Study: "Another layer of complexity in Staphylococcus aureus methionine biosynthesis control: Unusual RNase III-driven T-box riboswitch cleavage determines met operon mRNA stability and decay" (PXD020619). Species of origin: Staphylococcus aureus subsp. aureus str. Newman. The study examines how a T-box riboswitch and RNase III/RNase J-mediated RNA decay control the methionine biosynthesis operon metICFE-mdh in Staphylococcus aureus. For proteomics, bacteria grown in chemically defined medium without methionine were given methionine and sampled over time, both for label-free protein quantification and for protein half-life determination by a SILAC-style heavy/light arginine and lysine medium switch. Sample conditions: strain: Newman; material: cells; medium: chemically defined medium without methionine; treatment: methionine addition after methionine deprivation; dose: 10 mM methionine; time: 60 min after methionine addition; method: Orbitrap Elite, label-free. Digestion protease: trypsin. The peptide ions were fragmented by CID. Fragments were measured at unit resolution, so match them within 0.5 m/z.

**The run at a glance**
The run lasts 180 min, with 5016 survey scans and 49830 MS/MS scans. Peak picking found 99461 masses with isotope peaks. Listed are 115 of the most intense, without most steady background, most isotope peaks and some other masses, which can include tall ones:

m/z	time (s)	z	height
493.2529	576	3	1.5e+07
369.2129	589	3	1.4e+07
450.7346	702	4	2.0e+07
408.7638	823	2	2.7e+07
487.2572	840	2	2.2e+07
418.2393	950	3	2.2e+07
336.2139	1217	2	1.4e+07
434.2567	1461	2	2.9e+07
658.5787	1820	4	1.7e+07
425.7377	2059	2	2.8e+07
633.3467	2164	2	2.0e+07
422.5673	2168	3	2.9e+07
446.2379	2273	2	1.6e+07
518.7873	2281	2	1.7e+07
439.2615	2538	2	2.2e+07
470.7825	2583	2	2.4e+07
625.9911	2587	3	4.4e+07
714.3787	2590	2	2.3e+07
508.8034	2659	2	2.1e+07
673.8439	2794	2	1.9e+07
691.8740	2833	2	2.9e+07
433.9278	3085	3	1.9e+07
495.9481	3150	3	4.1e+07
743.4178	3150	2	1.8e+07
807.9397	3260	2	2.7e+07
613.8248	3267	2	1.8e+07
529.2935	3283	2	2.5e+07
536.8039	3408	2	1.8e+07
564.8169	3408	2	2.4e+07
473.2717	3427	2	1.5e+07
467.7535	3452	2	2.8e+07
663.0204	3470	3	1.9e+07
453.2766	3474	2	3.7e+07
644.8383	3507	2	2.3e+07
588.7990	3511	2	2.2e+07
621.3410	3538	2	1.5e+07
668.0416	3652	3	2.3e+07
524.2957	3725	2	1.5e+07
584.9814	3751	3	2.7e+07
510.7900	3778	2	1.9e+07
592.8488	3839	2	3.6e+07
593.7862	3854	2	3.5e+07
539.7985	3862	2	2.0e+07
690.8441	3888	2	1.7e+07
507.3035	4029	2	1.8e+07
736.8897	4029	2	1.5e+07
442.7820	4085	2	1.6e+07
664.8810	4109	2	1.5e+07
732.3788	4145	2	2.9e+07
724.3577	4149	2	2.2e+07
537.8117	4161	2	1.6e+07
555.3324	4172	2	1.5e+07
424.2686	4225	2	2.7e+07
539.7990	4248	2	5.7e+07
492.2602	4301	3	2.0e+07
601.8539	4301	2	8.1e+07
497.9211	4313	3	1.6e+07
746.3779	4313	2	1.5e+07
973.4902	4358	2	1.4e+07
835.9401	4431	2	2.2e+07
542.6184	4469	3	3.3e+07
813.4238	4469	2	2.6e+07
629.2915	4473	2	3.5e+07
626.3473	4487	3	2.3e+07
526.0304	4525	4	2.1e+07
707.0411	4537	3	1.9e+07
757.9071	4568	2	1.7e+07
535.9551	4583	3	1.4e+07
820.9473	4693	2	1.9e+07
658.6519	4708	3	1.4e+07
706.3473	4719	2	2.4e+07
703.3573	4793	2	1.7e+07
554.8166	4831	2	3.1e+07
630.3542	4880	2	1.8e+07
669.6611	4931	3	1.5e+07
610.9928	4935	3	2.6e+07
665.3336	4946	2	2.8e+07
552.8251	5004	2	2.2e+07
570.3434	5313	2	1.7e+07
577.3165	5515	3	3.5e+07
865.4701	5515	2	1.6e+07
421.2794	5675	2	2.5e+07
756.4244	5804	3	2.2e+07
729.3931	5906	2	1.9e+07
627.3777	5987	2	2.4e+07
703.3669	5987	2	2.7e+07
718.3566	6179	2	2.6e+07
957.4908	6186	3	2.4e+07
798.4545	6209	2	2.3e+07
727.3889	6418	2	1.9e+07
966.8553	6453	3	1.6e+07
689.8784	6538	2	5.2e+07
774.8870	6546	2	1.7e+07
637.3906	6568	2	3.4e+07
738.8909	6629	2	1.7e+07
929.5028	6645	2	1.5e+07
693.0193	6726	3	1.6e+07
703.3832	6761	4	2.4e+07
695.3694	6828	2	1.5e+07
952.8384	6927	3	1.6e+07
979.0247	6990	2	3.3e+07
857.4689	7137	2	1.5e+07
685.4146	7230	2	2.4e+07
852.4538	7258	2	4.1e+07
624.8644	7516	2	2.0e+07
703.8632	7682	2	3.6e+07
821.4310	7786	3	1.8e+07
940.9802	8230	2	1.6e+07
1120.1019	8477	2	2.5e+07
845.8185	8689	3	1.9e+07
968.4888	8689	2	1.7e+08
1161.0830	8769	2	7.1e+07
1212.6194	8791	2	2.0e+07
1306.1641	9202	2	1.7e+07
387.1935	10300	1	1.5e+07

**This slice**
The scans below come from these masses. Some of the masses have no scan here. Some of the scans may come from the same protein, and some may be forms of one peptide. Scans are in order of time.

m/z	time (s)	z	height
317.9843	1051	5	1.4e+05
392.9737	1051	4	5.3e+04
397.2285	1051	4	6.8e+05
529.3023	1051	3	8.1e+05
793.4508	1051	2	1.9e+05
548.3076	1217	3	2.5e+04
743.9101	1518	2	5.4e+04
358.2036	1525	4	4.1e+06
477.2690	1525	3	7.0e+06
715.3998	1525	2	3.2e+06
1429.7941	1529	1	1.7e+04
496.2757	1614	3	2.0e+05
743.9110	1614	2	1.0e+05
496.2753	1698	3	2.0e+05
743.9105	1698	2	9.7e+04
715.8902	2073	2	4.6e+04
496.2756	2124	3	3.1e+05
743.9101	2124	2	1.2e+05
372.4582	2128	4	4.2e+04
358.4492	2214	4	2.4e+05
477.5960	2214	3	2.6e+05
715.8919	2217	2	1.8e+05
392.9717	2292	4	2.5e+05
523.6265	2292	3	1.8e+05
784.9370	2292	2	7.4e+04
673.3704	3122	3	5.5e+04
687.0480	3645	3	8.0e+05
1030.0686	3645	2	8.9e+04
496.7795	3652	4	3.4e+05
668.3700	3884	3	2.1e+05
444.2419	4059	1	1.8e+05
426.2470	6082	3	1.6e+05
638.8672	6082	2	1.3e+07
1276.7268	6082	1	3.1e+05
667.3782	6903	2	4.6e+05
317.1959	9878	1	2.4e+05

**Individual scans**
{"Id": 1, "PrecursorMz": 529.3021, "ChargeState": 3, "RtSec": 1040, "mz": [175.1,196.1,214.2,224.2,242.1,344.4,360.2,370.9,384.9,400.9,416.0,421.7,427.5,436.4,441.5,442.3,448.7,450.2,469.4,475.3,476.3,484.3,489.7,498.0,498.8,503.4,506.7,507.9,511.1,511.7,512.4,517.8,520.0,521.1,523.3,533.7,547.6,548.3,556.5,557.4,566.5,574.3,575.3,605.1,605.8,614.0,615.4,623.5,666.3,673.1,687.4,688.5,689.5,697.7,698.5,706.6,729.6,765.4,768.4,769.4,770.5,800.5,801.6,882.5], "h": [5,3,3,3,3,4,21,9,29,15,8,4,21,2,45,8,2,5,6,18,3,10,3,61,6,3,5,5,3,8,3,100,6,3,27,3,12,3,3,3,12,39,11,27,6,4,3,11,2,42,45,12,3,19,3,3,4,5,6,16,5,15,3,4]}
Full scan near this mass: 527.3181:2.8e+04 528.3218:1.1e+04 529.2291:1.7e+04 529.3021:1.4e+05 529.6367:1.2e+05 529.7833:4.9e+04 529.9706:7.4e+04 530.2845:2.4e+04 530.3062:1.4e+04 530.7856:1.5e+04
Labelled peaks:
m/z 175.1: y1
m/z 360.2: y3
m/z 475.3: y4
m/z 574.3: y5
m/z 687.4: y6
m/z 800.5: y7
m/z 400.9: y7^2+
m/z 469.4: y8^2+
m/z 498.0: y9^2+
m/z 566.5: y10^2+
m/z 623.5: y11^2+
m/z 673.1: y12^2+
m/z 729.6: y13^2+
m/z 242.1: b2
m/z 614.0: b11^2+
m/z 224.2: b2-H2O
m/z 768.4: b7-H2O
m/z 769.4: b7-NH3
m/z 384.9: b7-H2O^2+
m/z 441.5: b8-H2O^2+
m/z 547.6: b10-H2O^2+
m/z 605.1: b11-H2O^2+
m/z 214.2: a2
m/z 523.3: precursor-H2O^3+
m/z 476.3: y4 isotope
m/z 688.5: y6 isotope
m/z 770.5: b7-NH3 isotope
m/z 801.6: y7 isotope
Top hit: QLVNHGHILVDGKR - confident, 99%

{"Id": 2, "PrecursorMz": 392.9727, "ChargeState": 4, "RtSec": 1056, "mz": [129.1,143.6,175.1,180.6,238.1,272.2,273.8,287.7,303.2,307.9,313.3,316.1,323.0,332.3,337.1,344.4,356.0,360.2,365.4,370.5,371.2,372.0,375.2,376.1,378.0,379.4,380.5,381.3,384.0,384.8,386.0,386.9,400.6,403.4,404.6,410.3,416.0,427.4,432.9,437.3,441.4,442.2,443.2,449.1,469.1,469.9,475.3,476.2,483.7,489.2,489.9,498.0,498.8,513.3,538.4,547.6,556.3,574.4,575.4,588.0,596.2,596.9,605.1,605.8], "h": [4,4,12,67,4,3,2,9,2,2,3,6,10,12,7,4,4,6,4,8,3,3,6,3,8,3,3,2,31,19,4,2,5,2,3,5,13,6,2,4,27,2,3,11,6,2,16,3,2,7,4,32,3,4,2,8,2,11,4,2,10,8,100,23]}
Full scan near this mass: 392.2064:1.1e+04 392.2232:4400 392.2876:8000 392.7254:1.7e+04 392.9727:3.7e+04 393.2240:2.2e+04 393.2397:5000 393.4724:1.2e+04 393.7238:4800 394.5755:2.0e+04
Compared with scan 1, the neutral mass is about 17.02 Da lighter. Shared peaks include that scan's y1, y3, y4, y5 and y9^2+. Shifted by that mass, divided by the ion's charge: that scan's b11^2+ to 605.1.
Labelled peaks:
m/z 175.1: y1
m/z 303.2: y2
m/z 360.2: y3
m/z 180.6: y3^2+
m/z 475.3: y4
m/z 574.4: y5
m/z 287.7: y5^2+
m/z 498.0: y9^2+
m/z 332.3: y9^3+
m/z 378.0: y10^3+
m/z 416.0: y11^3+
m/z 449.1: y12^3+
m/z 605.1: b11^2+
m/z 596.2: b11-H2O^2+
m/z 476.2: y4 isotope
Top hit: (pyro)-QLVNHGHILVDGKR - confident, 99%

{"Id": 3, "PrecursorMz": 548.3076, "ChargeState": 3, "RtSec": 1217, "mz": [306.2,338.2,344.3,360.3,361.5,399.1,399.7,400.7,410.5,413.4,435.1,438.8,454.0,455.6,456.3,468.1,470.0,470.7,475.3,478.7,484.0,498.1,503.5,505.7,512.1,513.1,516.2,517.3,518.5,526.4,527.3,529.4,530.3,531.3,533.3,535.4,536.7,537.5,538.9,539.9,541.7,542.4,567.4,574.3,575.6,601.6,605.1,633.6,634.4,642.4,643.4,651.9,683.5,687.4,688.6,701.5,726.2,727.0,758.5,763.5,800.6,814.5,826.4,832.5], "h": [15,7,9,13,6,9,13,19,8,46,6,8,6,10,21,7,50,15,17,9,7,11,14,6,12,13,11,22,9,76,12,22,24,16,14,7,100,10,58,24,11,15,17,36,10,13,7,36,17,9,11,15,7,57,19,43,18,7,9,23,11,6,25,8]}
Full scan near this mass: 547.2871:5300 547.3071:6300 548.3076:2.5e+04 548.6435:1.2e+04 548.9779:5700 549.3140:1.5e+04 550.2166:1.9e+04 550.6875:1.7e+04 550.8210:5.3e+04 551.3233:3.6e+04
Relative to scan 1, the neutral mass is about 57.02 Da heavier. The peaks in common include that scan's y3, y4, y5, y6, y7 and y7^2+. Moved by the same mass, divided by the ion's charge: scan 1's b11^2+ to 642.4, y8^2+ to 498.1, y9^2+ to 526.4, y11^2+ to 651.9, y12^2+ to 701.5.
Labelled peaks:
m/z 360.3: y3
m/z 475.3: y4
m/z 574.3: y5
m/z 687.4: y6
m/z 800.6: y7
m/z 400.7: y7^2+
m/z 498.1: y8^2+
m/z 526.4: y9^2+
m/z 651.9: y11^2+
m/z 435.1: y11^3+
m/z 701.5: y12^2+
m/z 468.1: y12^3+
m/z 505.7: y13^3+
m/z 478.7: b8^2+
m/z 535.4: b9^2+
m/z 642.4: b11^2+
m/z 413.4: b7-H2O^2+
m/z 542.4: precursor-H2O^3+
m/z 688.6: y6 isotope
Top hit: QLVNHGH(cam)ILVDGKR - likely, 65%; or QLVNH(cam)GHILVDGKR - unlikely, 10%

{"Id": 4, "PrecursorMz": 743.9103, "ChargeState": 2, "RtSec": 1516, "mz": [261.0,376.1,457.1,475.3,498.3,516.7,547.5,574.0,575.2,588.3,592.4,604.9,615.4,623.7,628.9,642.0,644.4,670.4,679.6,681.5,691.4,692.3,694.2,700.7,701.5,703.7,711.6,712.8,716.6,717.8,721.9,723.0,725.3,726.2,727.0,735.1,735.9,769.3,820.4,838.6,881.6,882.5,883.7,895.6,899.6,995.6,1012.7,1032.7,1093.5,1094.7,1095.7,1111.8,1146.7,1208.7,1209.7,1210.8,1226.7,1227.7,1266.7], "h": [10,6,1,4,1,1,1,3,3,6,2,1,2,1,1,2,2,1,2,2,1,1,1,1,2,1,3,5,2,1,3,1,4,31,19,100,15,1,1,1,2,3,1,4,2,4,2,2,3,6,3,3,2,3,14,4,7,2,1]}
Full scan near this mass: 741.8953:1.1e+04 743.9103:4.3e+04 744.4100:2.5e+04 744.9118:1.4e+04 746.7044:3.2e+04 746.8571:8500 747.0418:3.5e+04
Labelled peaks: none made
Top hit: none found

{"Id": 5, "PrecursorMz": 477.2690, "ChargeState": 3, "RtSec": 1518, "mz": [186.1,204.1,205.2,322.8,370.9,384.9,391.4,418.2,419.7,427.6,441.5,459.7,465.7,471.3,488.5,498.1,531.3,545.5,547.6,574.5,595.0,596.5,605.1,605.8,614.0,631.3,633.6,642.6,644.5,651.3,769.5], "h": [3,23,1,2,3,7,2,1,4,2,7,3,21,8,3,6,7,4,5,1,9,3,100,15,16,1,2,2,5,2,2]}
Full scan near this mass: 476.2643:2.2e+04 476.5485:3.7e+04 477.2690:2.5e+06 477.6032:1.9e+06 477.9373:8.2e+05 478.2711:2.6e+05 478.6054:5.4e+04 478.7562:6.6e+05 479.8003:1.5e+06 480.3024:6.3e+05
Compared with scan 1, this peptide measures about 156.10 Da lighter. Recurring here: that scan's b11^2+. Moved by the same mass, divided by the ion's charge: that scan's y3 to 204.1 (y2 here), y6 to 531.3 (y5 here), y7 to 644.5 (y6 here), y9^2+ to 419.7 (y8^2+ here), y10^2+ to 488.5 (y9^2+ here).
Labelled peaks:
m/z 204.1: y2
m/z 531.3: y5
m/z 644.5: y6
m/z 419.7: y8^2+
m/z 488.5: y9^2+
m/z 545.5: y10^2+
m/z 595.0: y11^2+
m/z 614.0: b11^2+
m/z 186.1: y2-H2O
m/z 605.1: b11-H2O^2+
m/z 471.3: precursor-H2O^3+
Top hit: QLVNHGHILVDGK - confident, 99%

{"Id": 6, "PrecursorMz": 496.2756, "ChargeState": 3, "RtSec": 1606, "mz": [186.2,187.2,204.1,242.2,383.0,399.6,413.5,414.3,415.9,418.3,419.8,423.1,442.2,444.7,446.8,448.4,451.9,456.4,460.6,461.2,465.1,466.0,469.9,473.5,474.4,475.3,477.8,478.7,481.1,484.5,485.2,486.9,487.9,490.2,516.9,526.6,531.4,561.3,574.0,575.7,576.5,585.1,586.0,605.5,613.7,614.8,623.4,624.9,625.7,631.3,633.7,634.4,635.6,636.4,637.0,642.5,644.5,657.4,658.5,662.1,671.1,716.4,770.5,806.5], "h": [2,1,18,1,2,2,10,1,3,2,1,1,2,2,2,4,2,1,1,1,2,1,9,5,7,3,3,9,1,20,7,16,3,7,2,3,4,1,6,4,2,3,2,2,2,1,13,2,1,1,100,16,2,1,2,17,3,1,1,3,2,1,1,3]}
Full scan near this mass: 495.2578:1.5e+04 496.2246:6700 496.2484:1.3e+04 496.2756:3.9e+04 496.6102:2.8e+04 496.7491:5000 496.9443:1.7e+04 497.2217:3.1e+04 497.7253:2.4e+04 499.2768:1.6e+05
Compared with scan 5, this peptide measures about 57.02 Da heavier. Shared peaks include that scan's y2, y5 and y6. Moved by the same mass, divided by the ion's charge: that scan's b11^2+ to 642.5, y8^2+ to 448.4, y9^2+ to 516.9, y10^2+ to 574.0, y11^2+ to 623.4.
Labelled peaks:
m/z 204.1: y2
m/z 531.4: y5
m/z 644.5: y6
m/z 448.4: y8^2+
m/z 516.9: y9^2+
m/z 574.0: y10^2+
m/z 623.4: y11^2+
m/z 478.7: b8^2+
m/z 585.1: b10^2+
m/z 642.5: b11^2+
m/z 186.2: y2-H2O
m/z 413.5: b7-H2O^2+
m/z 469.9: b8-H2O^2+
m/z 633.7: b11-H2O^2+
Top hit: QLVNHGH(cam)ILVDGK - likely, 70%; or QLVNH(cam)GHILVDGK - unlikely, 20%

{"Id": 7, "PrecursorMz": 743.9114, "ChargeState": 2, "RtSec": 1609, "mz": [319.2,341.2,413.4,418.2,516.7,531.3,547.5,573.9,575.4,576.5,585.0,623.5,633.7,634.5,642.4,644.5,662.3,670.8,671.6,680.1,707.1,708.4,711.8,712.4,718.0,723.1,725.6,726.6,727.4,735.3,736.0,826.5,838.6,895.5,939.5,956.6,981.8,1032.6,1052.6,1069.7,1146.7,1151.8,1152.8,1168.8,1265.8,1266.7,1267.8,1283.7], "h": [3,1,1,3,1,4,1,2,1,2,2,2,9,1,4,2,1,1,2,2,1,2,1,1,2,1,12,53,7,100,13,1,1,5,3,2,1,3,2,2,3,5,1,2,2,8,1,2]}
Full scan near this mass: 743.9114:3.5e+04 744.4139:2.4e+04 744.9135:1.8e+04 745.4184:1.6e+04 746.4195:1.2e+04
Relative to scan 5, the neutral mass is about 57.02 Da heavier. Shared peaks include that scan's y5 and y6. Shifted by that mass, divided by the ion's charge: that scan's b11^2+ to 642.4, y10^2+ to 573.9.
Labelled peaks:
m/z 319.2: y3
m/z 418.2: y4
m/z 531.3: y5
m/z 644.5: y6
m/z 895.5: y8
m/z 1032.6: y9
m/z 1146.7: y10
m/z 573.9: y10^2+
m/z 680.1: y12^2+
m/z 1168.8: b10
m/z 1283.7: b11
m/z 642.4: b11^2+
m/z 939.5: b8-NH3
m/z 1052.6: b9-NH3
m/z 1151.8: b10-NH3
m/z 1265.8: b11-H2O
m/z 1266.7: b11-NH3
m/z 633.7: b11-H2O^2+
m/z 735.3: precursor-H2O^2+
m/z 1152.8: b10-NH3 isotope
m/z 1267.8: b11-NH3 isotope
Top hit: QLVNHGH(cam)ILVDGK - likely, 75%

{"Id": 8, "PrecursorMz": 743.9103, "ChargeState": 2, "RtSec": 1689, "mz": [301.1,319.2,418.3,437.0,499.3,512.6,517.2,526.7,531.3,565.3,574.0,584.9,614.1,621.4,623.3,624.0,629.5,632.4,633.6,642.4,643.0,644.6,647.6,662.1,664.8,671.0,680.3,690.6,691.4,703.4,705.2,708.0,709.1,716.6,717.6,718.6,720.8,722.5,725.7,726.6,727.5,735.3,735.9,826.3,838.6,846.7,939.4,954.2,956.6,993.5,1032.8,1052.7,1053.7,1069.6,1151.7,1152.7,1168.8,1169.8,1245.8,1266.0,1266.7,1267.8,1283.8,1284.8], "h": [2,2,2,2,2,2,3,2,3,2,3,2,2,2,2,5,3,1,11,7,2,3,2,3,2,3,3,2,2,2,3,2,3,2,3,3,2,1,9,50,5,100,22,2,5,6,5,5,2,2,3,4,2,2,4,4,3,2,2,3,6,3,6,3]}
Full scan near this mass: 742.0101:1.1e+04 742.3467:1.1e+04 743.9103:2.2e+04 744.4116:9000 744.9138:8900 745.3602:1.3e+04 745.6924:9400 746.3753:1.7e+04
Relative to scan 5, this peptide measures about 57.02 Da heavier. Recurring here: that scan's y5 and y6. Shifted by that mass, divided by the ion's charge: scan 5's y10^2+ to 574.0.
Labelled peaks:
m/z 418.3: y4
m/z 531.3: y5
m/z 644.6: y6
m/z 838.6: y8
m/z 1032.8: y9
m/z 574.0: y10^2+
m/z 1168.8: b10
m/z 1283.8: b11
m/z 1052.7: b9-NH3
m/z 1151.7: b10-NH3
m/z 1266.7: b11-NH3
m/z 633.6: b11-H2O^2+
m/z 621.4: a5
m/z 735.3: precursor-H2O^2+
m/z 1053.7: b9-NH3 isotope
m/z 1169.8: b10 isotope
m/z 1267.8: b11-NH3 isotope
m/z 1284.8: b11 isotope
Top hit: QLVNH(cam)GHILVDGK - possible, 55%; or QLVNHGH(cam)ILVDGK - unlikely, 15%

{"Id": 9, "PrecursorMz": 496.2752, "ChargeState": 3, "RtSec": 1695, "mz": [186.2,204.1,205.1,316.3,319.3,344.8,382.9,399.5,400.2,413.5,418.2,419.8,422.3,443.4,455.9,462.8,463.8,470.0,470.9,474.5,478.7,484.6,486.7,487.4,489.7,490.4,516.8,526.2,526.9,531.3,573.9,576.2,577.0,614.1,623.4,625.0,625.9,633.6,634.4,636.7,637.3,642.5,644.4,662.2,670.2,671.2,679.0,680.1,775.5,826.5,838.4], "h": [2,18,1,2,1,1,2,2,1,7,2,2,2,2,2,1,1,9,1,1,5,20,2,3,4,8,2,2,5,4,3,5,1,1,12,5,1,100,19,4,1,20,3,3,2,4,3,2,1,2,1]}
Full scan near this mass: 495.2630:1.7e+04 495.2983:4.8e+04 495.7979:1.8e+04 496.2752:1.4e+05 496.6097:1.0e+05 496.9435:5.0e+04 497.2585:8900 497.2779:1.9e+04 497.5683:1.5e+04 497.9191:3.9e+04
Labelled peaks:
m/z 204.1: y2
m/z 531.3: y5
m/z 644.4: y6
m/z 573.9: y10^2+
m/z 623.4: y11^2+
m/z 478.7: b8^2+
m/z 642.5: b11^2+
m/z 186.2: y2-H2O
m/z 470.0: b8-H2O^2+
m/z 633.6: b11-H2O^2+
m/z 490.4: precursor-H2O^3+
Top hit: QLVNH(cam)GHILVDGK - possible, 45%; or QLVNHGH(cam)ILVDGK - unlikely, 30%

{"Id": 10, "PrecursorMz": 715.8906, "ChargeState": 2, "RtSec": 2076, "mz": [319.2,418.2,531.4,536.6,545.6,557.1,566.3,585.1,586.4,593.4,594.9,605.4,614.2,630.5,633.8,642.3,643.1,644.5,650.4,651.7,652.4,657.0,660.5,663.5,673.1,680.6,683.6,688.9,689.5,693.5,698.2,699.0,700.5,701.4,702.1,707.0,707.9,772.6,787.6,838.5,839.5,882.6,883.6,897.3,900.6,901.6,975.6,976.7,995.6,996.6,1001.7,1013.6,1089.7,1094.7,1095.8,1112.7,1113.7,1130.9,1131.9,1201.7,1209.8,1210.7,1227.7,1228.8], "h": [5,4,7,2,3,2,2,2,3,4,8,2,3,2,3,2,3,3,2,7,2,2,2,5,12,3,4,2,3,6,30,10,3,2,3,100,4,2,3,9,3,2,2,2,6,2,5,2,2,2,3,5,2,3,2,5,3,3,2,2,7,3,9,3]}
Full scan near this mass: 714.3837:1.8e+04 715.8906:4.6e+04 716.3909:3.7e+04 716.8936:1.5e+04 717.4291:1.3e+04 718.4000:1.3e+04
Compared with scan 5, the neutral mass is about 0.98 Da heavier. The peaks in common include scan 5's y5, y6 and y11^2+.
Labelled peaks:
m/z 319.2: y3
m/z 418.2: y4
m/z 531.4: y5
m/z 644.5: y6
m/z 838.5: y8
m/z 975.6: y9
m/z 1089.7: y10
m/z 594.9: y11^2+
m/z 593.4: b5
m/z 650.4: b6
m/z 787.6: b7
m/z 900.6: b8
m/z 1013.6: b9
m/z 1112.7: b10
m/z 1227.7: b11
m/z 882.6: b8-H2O
m/z 883.6: b8-NH3
m/z 995.6: b9-H2O
m/z 1094.7: b10-H2O
m/z 1209.8: b11-H2O
m/z 707.0: precursor-H2O^2+
m/z 839.5: y8 isotope
m/z 901.6: b8 isotope
m/z 976.7: y9 isotope
m/z 1113.7: b10 isotope
m/z 1228.8: b11 isotope
Top hit: Q(deam)LVNHGHILVDGK - likely, 75%; or QLVN(deam)HGHILVDGK - unlikely, 20%

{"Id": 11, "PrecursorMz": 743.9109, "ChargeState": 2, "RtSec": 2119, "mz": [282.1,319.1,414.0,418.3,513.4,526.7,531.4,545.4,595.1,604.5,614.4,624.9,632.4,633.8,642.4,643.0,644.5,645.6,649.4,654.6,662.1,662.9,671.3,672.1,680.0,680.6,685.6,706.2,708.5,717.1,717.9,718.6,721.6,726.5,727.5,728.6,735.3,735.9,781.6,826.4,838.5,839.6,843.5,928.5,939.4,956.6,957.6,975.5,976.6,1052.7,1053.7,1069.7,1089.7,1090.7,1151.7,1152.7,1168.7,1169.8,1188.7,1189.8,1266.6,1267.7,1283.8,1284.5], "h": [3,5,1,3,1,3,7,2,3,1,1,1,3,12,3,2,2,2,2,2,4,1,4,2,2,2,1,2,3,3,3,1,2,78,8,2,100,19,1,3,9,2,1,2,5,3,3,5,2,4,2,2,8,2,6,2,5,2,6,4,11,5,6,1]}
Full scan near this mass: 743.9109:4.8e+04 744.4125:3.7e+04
Labelled peaks:
m/z 319.1: y3
m/z 418.3: y4
m/z 531.4: y5
m/z 644.5: y6
m/z 838.5: y8
m/z 975.5: y9
m/z 1089.7: y10
m/z 545.4: y10^2+
m/z 1188.7: y11
m/z 595.1: y11^2+
m/z 843.5: b7
m/z 956.6: b8
m/z 1069.7: b9
m/z 1168.7: b10
m/z 282.1: b2-NH3
m/z 632.4: b5-NH3
m/z 826.4: b7-NH3
m/z 939.4: b8-NH3
m/z 1052.7: b9-NH3
m/z 1151.7: b10-NH3
m/z 1266.6: b11-NH3
m/z 735.3: precursor-H2O^2+
m/z 839.6: y8 isotope
m/z 976.6: y9 isotope
m/z 1053.7: b9-NH3 isotope
m/z 1090.7: y10 isotope
m/z 1152.7: b10-NH3 isotope
m/z 1169.8: b10 isotope
m/z 1189.8: y11 isotope
m/z 1267.7: b11-NH3 isotope
Top hit: (cam)-QLVNHGHILVDGK - possible, 45%

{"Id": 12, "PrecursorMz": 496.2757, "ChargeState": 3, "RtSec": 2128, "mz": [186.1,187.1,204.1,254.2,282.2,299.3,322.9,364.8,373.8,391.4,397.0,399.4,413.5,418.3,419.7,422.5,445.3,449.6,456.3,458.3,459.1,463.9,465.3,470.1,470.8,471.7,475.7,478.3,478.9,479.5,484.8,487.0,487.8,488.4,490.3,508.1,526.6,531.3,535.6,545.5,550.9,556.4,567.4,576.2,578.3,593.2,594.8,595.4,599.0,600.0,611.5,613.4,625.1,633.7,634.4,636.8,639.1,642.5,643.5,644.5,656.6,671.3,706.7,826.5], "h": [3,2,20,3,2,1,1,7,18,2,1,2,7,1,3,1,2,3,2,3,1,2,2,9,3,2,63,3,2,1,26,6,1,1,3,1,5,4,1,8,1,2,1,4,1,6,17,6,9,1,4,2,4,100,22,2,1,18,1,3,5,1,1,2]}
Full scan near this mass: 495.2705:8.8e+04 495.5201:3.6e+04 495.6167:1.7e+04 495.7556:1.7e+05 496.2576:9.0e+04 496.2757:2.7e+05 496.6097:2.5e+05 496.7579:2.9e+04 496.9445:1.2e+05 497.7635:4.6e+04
Against scan 5, this peptide measures about 57.02 Da heavier. Recurring here: scan 5's y2, y5, y6, y8^2+, y10^2+ and y11^2+.
Labelled peaks:
m/z 204.1: y2
m/z 531.3: y5
m/z 644.5: y6
m/z 419.7: y8^2+
m/z 545.5: y10^2+
m/z 594.8: y11^2+
m/z 633.7: b11-H2O^2+ or b11-NH3^2+
m/z 642.5: b11^2+ or y12-H2O^2+
Top hit: (cam)-QLVNHGHILVDGK - probable, 85%

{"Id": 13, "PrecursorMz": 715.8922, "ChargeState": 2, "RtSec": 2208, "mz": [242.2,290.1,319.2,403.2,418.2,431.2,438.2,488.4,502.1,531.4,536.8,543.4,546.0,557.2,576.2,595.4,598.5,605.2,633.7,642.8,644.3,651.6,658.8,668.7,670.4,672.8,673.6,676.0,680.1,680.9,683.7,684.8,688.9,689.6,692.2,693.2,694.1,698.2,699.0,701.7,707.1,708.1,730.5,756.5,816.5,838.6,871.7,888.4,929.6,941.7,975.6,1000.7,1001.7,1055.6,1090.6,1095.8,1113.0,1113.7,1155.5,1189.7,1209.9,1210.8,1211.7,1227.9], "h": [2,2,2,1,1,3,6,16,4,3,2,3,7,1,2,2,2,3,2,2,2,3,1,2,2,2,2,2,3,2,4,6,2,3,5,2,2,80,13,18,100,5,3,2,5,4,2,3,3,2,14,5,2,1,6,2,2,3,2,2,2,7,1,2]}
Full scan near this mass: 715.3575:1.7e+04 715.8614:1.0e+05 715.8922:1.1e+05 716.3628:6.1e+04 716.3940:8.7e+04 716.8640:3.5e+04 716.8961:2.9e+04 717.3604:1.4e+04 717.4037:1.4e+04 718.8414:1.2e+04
Compared with scan 5, the neutral mass is about 0.98 Da heavier. Recurring here: scan 5's y5, y9^2+ and y10^2+.
Labelled peaks:
m/z 531.4: y5
m/z 838.6: y8
m/z 975.6: y9
m/z 488.4: y9^2+
m/z 1090.6: y10
m/z 546.0: y10^2+
m/z 438.2: b4-H2O
m/z 1095.8: b10-NH3
m/z 1210.8: b11-NH3
m/z 707.1: precursor-H2O^2+
m/z 1211.7: b11-NH3 isotope
Top hit: QLVN(deam)HGHILVDGK - confident, 99%

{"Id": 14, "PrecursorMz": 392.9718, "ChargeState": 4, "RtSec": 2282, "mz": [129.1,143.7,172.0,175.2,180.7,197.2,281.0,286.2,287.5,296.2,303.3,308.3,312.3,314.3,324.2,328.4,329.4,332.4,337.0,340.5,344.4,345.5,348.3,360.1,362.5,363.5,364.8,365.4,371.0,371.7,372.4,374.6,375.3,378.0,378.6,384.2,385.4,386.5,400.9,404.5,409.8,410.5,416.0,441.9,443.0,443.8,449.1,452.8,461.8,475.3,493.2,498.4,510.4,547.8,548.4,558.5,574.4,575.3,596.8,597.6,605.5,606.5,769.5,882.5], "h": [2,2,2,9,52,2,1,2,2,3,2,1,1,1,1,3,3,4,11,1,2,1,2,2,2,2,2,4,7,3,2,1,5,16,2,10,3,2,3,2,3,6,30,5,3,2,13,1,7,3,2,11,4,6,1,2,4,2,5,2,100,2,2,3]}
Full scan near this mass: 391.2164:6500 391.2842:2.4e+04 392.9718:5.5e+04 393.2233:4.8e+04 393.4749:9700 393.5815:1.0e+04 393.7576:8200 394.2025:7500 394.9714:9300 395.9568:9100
Same precursor as scan 2, but 20 min later. Recurring here: scan 2's y1, y2, y3^2+, y4, y5, y10^3+, y11^3+ and y12^3+.
Labelled peaks:
m/z 175.2: y1
m/z 303.3: y2
m/z 180.7: y3^2+
m/z 475.3: y4
m/z 574.4: y5
m/z 400.9: y7^2+
m/z 378.0: y10^3+
m/z 416.0: y11^3+
m/z 449.1: y12^3+
m/z 769.5: b7
m/z 882.5: b8
m/z 441.9: b8^2+
m/z 547.8: b10^2+
m/z 605.5: b11^2+
m/z 296.2: a3
Top hit: (pyro)-QLVNHGHILVDGKR - confident, 99%

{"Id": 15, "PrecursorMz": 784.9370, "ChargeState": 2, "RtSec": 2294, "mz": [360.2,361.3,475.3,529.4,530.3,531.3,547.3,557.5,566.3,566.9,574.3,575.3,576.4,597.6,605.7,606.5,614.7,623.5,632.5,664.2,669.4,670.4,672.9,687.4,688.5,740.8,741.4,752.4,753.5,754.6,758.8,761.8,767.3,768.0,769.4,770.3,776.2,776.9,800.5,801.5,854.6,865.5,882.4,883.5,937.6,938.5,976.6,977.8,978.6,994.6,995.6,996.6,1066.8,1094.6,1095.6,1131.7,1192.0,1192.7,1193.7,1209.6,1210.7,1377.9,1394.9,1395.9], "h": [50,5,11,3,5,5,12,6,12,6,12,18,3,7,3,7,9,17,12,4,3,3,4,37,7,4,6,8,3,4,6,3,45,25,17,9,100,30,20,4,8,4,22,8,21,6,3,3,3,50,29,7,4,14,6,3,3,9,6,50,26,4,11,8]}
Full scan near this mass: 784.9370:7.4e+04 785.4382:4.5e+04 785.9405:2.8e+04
Same neutral mass as scan 14, in a different charge state and at about the same time. Recurring here: scan 14's b7, b8, y4 and y5.
Labelled peaks:
m/z 360.2: y3
m/z 475.3: y4
m/z 574.3: y5
m/z 687.4: y6
m/z 800.5: y7
m/z 937.6: y8
m/z 994.6: y9
m/z 1131.7: y10
m/z 566.3: y10^2+
m/z 623.5: y11^2+
m/z 672.9: y12^2+
m/z 575.3: b5
m/z 632.5: b6
m/z 769.4: b7
m/z 882.4: b8
m/z 1094.6: b10
m/z 1209.6: b11
m/z 1394.9: b13
m/z 669.4: y6-H2O
m/z 976.6: y9-H2O
m/z 752.4: b7-NH3
m/z 865.5: b8-NH3
m/z 1192.7: b11-NH3
m/z 1377.9: b13-NH3
m/z 547.3: a5
m/z 741.4: a7
m/z 776.2: precursor-H2O^2+
m/z 361.3: y3 isotope
m/z 576.4: b5 isotope
m/z 688.5: y6 isotope
m/z 753.5: b7-NH3 isotope
m/z 770.3: b7 isotope
m/z 801.5: y7 isotope
m/z 883.5: b8 isotope
m/z 938.5: y8 isotope
m/z 1095.6: b10 isotope
m/z 1193.7: b11-NH3 isotope
m/z 1210.7: b11 isotope
m/z 1395.9: b13 isotope
Top hit: (pyro)-QLVNHGHILVDGKR - confident, 99%

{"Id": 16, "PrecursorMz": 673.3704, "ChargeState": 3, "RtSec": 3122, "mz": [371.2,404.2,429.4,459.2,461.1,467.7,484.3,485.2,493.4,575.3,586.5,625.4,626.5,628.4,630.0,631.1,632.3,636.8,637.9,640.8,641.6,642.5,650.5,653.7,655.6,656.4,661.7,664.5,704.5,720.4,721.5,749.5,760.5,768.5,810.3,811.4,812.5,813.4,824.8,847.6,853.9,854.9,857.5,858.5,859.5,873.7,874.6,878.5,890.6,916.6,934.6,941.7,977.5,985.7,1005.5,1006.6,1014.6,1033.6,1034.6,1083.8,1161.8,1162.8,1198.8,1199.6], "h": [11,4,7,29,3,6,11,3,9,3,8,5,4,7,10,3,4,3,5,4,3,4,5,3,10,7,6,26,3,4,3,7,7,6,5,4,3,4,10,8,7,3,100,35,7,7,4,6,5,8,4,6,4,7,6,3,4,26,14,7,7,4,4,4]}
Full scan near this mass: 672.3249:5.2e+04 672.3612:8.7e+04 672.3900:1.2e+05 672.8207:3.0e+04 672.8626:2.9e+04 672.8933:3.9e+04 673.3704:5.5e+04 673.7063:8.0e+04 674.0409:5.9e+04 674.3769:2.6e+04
Labelled peaks:
m/z 575.3: y5
m/z 760.5: y7
m/z 857.5: y8
m/z 985.7: y9
m/z 493.4: y9^2+
m/z 586.5: y11^2+
m/z 824.8: y15^2+
m/z 371.2: b3
m/z 484.3: b4
m/z 847.6: b7
m/z 934.6: b8
m/z 1033.6: b9
m/z 1161.8: b10
m/z 630.0: b11^2+
m/z 916.6: b8-H2O
m/z 485.2: b4 isotope
m/z 858.5: y8 isotope
m/z 1034.6: b9 isotope
m/z 1162.8: b10 isotope
Top hit: RVDIP(ox)SYSVKPGQTISVR - unlikely, 35%

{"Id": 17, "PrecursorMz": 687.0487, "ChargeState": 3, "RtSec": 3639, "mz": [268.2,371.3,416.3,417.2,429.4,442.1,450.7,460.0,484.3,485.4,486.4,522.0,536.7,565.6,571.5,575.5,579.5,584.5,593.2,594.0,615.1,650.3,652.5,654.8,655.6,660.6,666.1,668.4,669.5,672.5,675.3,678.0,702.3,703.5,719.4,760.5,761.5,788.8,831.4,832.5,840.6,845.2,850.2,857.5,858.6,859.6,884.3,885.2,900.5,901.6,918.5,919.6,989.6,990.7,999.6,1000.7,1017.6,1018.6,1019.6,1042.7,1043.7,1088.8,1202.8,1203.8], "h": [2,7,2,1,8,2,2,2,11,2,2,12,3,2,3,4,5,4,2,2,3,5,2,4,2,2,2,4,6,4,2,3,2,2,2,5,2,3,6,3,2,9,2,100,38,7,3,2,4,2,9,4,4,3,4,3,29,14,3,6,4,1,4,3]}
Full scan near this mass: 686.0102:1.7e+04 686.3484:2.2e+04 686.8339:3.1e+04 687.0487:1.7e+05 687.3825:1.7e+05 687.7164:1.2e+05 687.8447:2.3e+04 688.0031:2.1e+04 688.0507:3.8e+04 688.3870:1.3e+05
Labelled peaks:
m/z 575.5: y5
m/z 703.5: y6
m/z 760.5: y7
m/z 857.5: y8
m/z 429.4: y8^2+
m/z 1042.7: y9
m/z 522.0: y9^2+
m/z 571.5: y10^2+
m/z 615.1: y11^2+
m/z 845.2: y15^2+
m/z 371.3: b3
m/z 484.3: b4
m/z 668.4: b6
m/z 831.4: b7
m/z 918.5: b8
m/z 1017.6: b9
m/z 1202.8: b10
m/z 850.2: b15^2+
m/z 900.5: b8-H2O
m/z 999.6: b9-H2O
m/z 485.4: b4 isotope
m/z 761.5: y7 isotope
m/z 832.5: b7 isotope
m/z 858.6: y8 isotope
m/z 901.6: b8-H2O isotope
m/z 919.6: b8 isotope
m/z 1000.7: b9-H2O isotope
m/z 1018.6: b9 isotope
m/z 1043.7: y9 isotope
m/z 1203.8: b10 isotope
Top hit: RVDIPSYSVK(cam)PGQTISVR - probable, 90%

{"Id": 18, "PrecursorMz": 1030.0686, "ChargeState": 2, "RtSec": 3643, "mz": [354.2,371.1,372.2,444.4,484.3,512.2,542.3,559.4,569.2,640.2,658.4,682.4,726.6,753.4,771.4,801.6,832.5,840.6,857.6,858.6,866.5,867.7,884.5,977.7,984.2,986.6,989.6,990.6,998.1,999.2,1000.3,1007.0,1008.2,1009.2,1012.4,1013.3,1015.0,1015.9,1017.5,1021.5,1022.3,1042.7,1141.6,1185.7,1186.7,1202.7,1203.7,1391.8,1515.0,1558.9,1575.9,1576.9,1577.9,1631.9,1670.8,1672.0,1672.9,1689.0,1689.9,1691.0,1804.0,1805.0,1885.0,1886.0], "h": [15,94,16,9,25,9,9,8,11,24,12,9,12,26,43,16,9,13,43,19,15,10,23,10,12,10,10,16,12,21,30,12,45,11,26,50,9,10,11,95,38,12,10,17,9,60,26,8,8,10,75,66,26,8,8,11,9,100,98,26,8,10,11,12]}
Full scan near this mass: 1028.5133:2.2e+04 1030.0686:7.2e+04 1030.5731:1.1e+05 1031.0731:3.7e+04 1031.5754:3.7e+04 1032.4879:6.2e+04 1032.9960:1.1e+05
Labelled peaks:
m/z 857.6: y8
m/z 1042.7: y9
m/z 1141.6: y10
m/z 1391.8: y12
m/z 1575.9: y14
m/z 1689.0: y15
m/z 1804.0: y16
m/z 371.1: b3
m/z 484.3: b4
m/z 1017.5: b9
m/z 1202.7: b10
m/z 840.6: y8-NH3
m/z 1558.9: y14-NH3
m/z 1672.0: y15-NH3
m/z 354.2: b3-NH3
m/z 1185.7: b10-NH3
m/z 989.6: a9
m/z 1021.5: precursor-H2O^2+
m/z 372.2: b3 isotope
m/z 858.6: y8 isotope
m/z 1186.7: b10-NH3 isotope
m/z 1203.7: b10 isotope
m/z 1576.9: y14 isotope
m/z 1672.9: y15-NH3 isotope
m/z 1689.9: y15 isotope
m/z 1805.0: y16 isotope
Top hit: RVDIPSYSVK(cam)PGQTISVR - possible, 40%

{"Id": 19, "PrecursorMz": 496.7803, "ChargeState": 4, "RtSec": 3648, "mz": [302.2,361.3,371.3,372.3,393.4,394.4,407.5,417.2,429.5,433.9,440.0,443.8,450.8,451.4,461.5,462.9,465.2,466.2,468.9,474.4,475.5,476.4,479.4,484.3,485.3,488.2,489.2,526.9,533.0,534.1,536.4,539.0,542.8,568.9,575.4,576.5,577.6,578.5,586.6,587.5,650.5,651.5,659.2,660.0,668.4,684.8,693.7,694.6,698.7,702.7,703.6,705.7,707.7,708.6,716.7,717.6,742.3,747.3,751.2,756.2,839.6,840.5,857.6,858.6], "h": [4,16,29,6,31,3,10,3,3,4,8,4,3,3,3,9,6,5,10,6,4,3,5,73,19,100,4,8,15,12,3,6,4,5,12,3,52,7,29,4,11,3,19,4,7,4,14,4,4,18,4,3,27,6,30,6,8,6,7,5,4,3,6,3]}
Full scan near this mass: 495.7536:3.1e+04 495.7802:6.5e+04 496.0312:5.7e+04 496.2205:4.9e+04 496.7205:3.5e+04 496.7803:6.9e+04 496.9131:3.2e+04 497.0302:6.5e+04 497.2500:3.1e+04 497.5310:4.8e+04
Compared with scan 17, this peptide measures about 75.03 Da lighter. Recurring here: scan 17's b3, b4, b6, y5 and y8. Shifted by that mass, divided by the ion's charge: that scan's y11^2+ to 577.6.
Labelled peaks:
m/z 361.3: y3
m/z 474.4: y4
m/z 575.4: y5
m/z 857.6: y8
m/z 577.6: y11^2+
m/z 659.2: y12^2+
m/z 440.0: y12^3+
m/z 702.7: y13^2+
m/z 468.9: y13^3+
m/z 371.3: b3
m/z 484.3: b4
m/z 668.4: b6
m/z 839.6: y8-H2O
m/z 372.3: b3 isotope
m/z 485.3: b4 isotope
m/z 576.5: y5 isotope
m/z 858.6: y8 isotope
Top hit: RVDIPSYS(-h2o)VKPGQTISVR - likely, 65%; or RVDIPS(-h2o)YSVKPGQTISVR - unlikely, 20%

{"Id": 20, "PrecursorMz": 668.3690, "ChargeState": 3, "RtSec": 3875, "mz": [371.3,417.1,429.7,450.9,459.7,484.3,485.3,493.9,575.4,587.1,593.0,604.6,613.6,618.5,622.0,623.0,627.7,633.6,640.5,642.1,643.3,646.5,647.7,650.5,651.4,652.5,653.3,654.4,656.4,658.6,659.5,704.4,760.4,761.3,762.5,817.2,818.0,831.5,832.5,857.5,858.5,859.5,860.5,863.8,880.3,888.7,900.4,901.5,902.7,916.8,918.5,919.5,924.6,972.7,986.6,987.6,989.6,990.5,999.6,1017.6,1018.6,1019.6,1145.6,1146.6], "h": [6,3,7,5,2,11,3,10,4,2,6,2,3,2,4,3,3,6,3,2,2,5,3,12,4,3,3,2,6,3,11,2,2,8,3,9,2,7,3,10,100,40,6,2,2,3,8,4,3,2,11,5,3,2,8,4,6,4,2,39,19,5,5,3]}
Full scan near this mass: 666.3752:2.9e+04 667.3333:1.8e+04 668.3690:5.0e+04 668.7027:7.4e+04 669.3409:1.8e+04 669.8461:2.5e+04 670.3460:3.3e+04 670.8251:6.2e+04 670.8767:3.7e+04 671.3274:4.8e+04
Relative to scan 17, the neutral mass is about 56.04 Da lighter. Shared peaks include that scan's b3, b4, b7, b8, b9 and y5. Moved by the same mass, divided by the ion's charge: that scan's y7 to 704.4 (y6 here), y9 to 986.6, y9^2+ to 493.9, y15^2+ to 817.2.
Labelled peaks:
m/z 575.4: y5
m/z 704.4: y6
m/z 761.3: y7
m/z 858.5: y8
m/z 986.6: y9
m/z 493.9: y9^2+
m/z 817.2: y15^2+
m/z 371.3: b3
m/z 484.3: b4
m/z 831.5: b7
m/z 918.5: b8
m/z 1017.6: b9
m/z 1145.6: b10
m/z 622.0: b11^2+
m/z 659.5: y12-H2O^2+
m/z 900.4: b8-H2O
m/z 650.5: b12^2+ or b6-H2O
m/z 485.3: b4 isotope
m/z 762.5: y7 isotope
m/z 832.5: b7 isotope
m/z 859.5: y8 isotope
m/z 919.5: b8 isotope
m/z 987.6: y9 isotope
m/z 1018.6: b9 isotope
m/z 1146.6: b10 isotope
Top hit: RVDIPSYSVKPGQ(deam)TISVR - confident, 98%

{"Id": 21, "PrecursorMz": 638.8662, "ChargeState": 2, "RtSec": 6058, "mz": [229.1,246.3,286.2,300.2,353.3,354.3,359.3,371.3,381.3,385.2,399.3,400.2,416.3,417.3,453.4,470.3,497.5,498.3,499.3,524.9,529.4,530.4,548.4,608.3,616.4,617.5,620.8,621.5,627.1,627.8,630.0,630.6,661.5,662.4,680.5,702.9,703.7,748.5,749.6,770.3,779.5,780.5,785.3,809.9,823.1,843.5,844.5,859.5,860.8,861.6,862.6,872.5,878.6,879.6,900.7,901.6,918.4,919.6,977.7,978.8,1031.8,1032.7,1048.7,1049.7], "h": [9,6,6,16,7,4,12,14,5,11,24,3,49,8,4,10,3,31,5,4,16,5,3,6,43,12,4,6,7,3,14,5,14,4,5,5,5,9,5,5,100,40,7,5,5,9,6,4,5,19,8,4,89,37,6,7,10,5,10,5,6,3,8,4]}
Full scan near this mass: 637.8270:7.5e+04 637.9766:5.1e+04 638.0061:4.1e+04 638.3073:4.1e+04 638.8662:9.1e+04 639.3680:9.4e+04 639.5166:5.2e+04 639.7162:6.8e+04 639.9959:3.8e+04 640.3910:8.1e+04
Labelled peaks:
m/z 246.3: y2
m/z 359.3: y3
m/z 416.3: y4
m/z 529.4: y5
m/z 616.4: y6
m/z 779.5: y7
m/z 878.6: y8
m/z 977.7: y9
m/z 1048.7: y10
m/z 524.9: y10^2+
m/z 229.1: b2
m/z 300.2: b3
m/z 399.3: b4
m/z 498.3: b5
m/z 661.5: b6
m/z 748.5: b7
m/z 861.6: b8
m/z 843.5: b8-H2O
m/z 371.3: a4
m/z 470.3: a5
m/z 630.0: precursor-H2O^2+
m/z 400.2: b4 isotope
m/z 417.3: y4 isotope
m/z 499.3: b5 isotope
m/z 530.4: y5 isotope
m/z 617.5: y6 isotope
m/z 662.4: b6 isotope
m/z 749.6: b7 isotope
m/z 780.5: y7 isotope
m/z 844.5: b8-H2O isotope
m/z 862.6: b8 isotope
m/z 879.6: y8 isotope
m/z 978.8: y9 isotope
m/z 1049.7: y10 isotope
Top hit: LDAVVYSLGLAR - confident, 99%

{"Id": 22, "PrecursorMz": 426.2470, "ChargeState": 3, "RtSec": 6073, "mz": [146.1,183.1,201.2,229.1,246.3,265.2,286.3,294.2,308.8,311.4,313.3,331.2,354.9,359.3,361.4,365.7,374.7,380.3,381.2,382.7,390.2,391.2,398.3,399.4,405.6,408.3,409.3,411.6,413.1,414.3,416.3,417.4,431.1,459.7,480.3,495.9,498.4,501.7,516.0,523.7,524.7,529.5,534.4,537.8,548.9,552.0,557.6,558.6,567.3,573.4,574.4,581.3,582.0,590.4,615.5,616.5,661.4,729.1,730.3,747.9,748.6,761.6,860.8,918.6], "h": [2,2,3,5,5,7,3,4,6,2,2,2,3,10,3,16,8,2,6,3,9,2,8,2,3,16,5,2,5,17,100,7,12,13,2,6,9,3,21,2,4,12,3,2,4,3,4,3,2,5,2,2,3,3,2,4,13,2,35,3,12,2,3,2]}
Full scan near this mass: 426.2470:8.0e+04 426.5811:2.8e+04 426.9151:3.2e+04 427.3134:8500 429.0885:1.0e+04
The same neutral mass as scan 21, at another charge and at about the same time. The peaks in common include scan 21's b5, b6, b7, y2, y3, y4, y5 and y6.
Labelled peaks:
m/z 246.3: y2
m/z 359.3: y3
m/z 416.3: y4
m/z 529.5: y5
m/z 616.5: y6
m/z 308.8: y6^2+
m/z 390.2: y7^2+
m/z 229.1: b2
m/z 498.4: b5
m/z 661.4: b6
m/z 331.2: b6^2+
m/z 748.6: b7
m/z 374.7: b7^2+
m/z 918.6: b9
m/z 459.7: b9^2+
m/z 552.0: b11^2+
m/z 398.3: y4-H2O
m/z 516.0: y10-H2O^2+
m/z 365.7: b7-H2O^2+
m/z 201.2: a2
m/z 431.1: b8^2+ or y8-H2O^2+
m/z 417.4: y4 isotope
Top hit: LDAVVYSLGLAR - confident, 99%

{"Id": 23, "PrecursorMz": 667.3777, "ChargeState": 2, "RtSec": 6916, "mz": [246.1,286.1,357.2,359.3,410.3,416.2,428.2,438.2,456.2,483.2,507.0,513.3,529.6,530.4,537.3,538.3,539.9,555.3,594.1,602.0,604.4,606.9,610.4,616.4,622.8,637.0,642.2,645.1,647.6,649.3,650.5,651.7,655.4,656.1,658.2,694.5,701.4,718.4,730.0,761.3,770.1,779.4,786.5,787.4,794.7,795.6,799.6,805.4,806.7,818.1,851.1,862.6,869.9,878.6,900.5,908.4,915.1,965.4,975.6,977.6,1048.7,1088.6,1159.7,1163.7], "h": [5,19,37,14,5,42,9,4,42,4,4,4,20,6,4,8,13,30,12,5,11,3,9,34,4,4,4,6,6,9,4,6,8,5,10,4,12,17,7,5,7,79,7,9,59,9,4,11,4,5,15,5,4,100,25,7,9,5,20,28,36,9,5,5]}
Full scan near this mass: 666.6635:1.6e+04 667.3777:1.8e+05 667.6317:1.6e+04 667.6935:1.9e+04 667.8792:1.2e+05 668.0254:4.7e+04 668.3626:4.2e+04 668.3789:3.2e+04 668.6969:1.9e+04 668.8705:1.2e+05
Compared with scan 22, this peptide measures about 57.02 Da heavier. The peaks in common include that scan's y2, y3, y4 and y6. Shifted by that mass: scan 22's b2 to 286.1, b5 to 555.3, b6 to 718.4, b7 to 805.4, b9 to 975.6.
Labelled peaks:
m/z 246.1: y2
m/z 359.3: y3
m/z 416.2: y4
m/z 616.4: y6
m/z 779.4: y7
m/z 878.6: y8
m/z 977.6: y9
m/z 1048.7: y10
m/z 1163.7: y11
m/z 286.1: b2
m/z 357.2: b3
m/z 456.2: b4
m/z 555.3: b5
m/z 718.4: b6
m/z 805.4: b7
m/z 975.6: b9
m/z 1088.6: b10
m/z 1159.7: b11
m/z 438.2: b4-H2O
m/z 537.3: b5-H2O
m/z 538.3: b5-NH3
m/z 787.4: b7-H2O
m/z 900.5: b8-H2O
m/z 428.2: a4
m/z 658.2: precursor-H2O^2+
Top hit: (cam)-LDAVVYSLGLAR - likely, 65%; or LD(cam)AVVYSLGLAR - unlikely, 5%

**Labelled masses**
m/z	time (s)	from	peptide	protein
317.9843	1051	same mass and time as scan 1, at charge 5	QLVNHGHILVDGKR	rpsD
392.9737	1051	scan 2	(pyro)-QLVNHGHILVDGKR	rpsD
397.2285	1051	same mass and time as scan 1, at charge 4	QLVNHGHILVDGKR	rpsD
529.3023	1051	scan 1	QLVNHGHILVDGKR	rpsD
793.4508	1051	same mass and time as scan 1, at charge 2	QLVNHGHILVDGKR	rpsD
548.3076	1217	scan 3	QLVNHGH(cam)ILVDGKR (uncertain)	rpsD, if the peptide is right
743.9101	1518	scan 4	unassigned	-
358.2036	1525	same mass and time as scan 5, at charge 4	QLVNHGHILVDGK	rpsD
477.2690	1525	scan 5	QLVNHGHILVDGK	rpsD
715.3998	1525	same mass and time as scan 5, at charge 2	QLVNHGHILVDGK	rpsD
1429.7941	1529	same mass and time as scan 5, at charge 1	QLVNHGHILVDGK	rpsD
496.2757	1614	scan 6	QLVNHGH(cam)ILVDGK (site uncertain)	rpsD
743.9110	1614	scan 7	QLVNHGH(cam)ILVDGK (uncertain)	rpsD, if the peptide is right
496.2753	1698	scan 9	QLVNH(cam)GHILVDGK (only a guess)	rpsD, if the peptide is right
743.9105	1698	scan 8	QLVNH(cam)GHILVDGK (uncertain)	rpsD, if the peptide is right
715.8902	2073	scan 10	Q(deam)LVNHGHILVDGK (site uncertain)	rpsD
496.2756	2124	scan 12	(cam)-QLVNHGHILVDGK	rpsD
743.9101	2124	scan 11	(cam)-QLVNHGHILVDGK (only a guess)	rpsD, if the peptide is right
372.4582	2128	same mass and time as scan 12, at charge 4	(cam)-QLVNHGHILVDGK	rpsD
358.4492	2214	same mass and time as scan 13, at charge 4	QLVN(deam)HGHILVDGK	rpsD
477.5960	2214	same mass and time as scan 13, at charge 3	QLVN(deam)HGHILVDGK	rpsD
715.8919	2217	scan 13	QLVN(deam)HGHILVDGK	rpsD
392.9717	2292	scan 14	(pyro)-QLVNHGHILVDGKR	rpsD
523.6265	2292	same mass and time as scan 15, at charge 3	(pyro)-QLVNHGHILVDGKR	rpsD
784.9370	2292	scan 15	(pyro)-QLVNHGHILVDGKR	rpsD
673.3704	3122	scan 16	RVDIP(ox)SYSVKPGQTISVR (only a guess)	rpsD, if the peptide is right
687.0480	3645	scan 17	RVDIPSYSVK(cam)PGQTISVR	rpsD
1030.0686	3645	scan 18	RVDIPSYSVK(cam)PGQTISVR (only a guess)	rpsD, if the peptide is right
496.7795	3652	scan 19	RVDIPSYS(-h2o)VKPGQTISVR (site uncertain)	rpsD
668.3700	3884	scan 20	RVDIPSYSVKPGQ(deam)TISVR	rpsD
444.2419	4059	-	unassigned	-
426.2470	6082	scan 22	LDAVVYSLGLAR	rpsD
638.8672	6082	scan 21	LDAVVYSLGLAR	rpsD
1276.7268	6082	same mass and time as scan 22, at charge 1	LDAVVYSLGLAR	rpsD
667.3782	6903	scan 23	(cam)-LDAVVYSLGLAR (uncertain)	rpsD, if the peptide is right
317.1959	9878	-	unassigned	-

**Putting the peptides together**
- Scans 1, 2, 5, 6, 10, 12, 13, 14, 15, 17, 19, 20, 21 and 22: 4 peptides of Small ribosomal subunit protein uS4 (rpsD, A6QHQ3). These scans cover residues 94-105 and 112-142 of its 200 residues. Scans 3, 7, 8, 9, 11, 16, 18 and 23 may belong here too.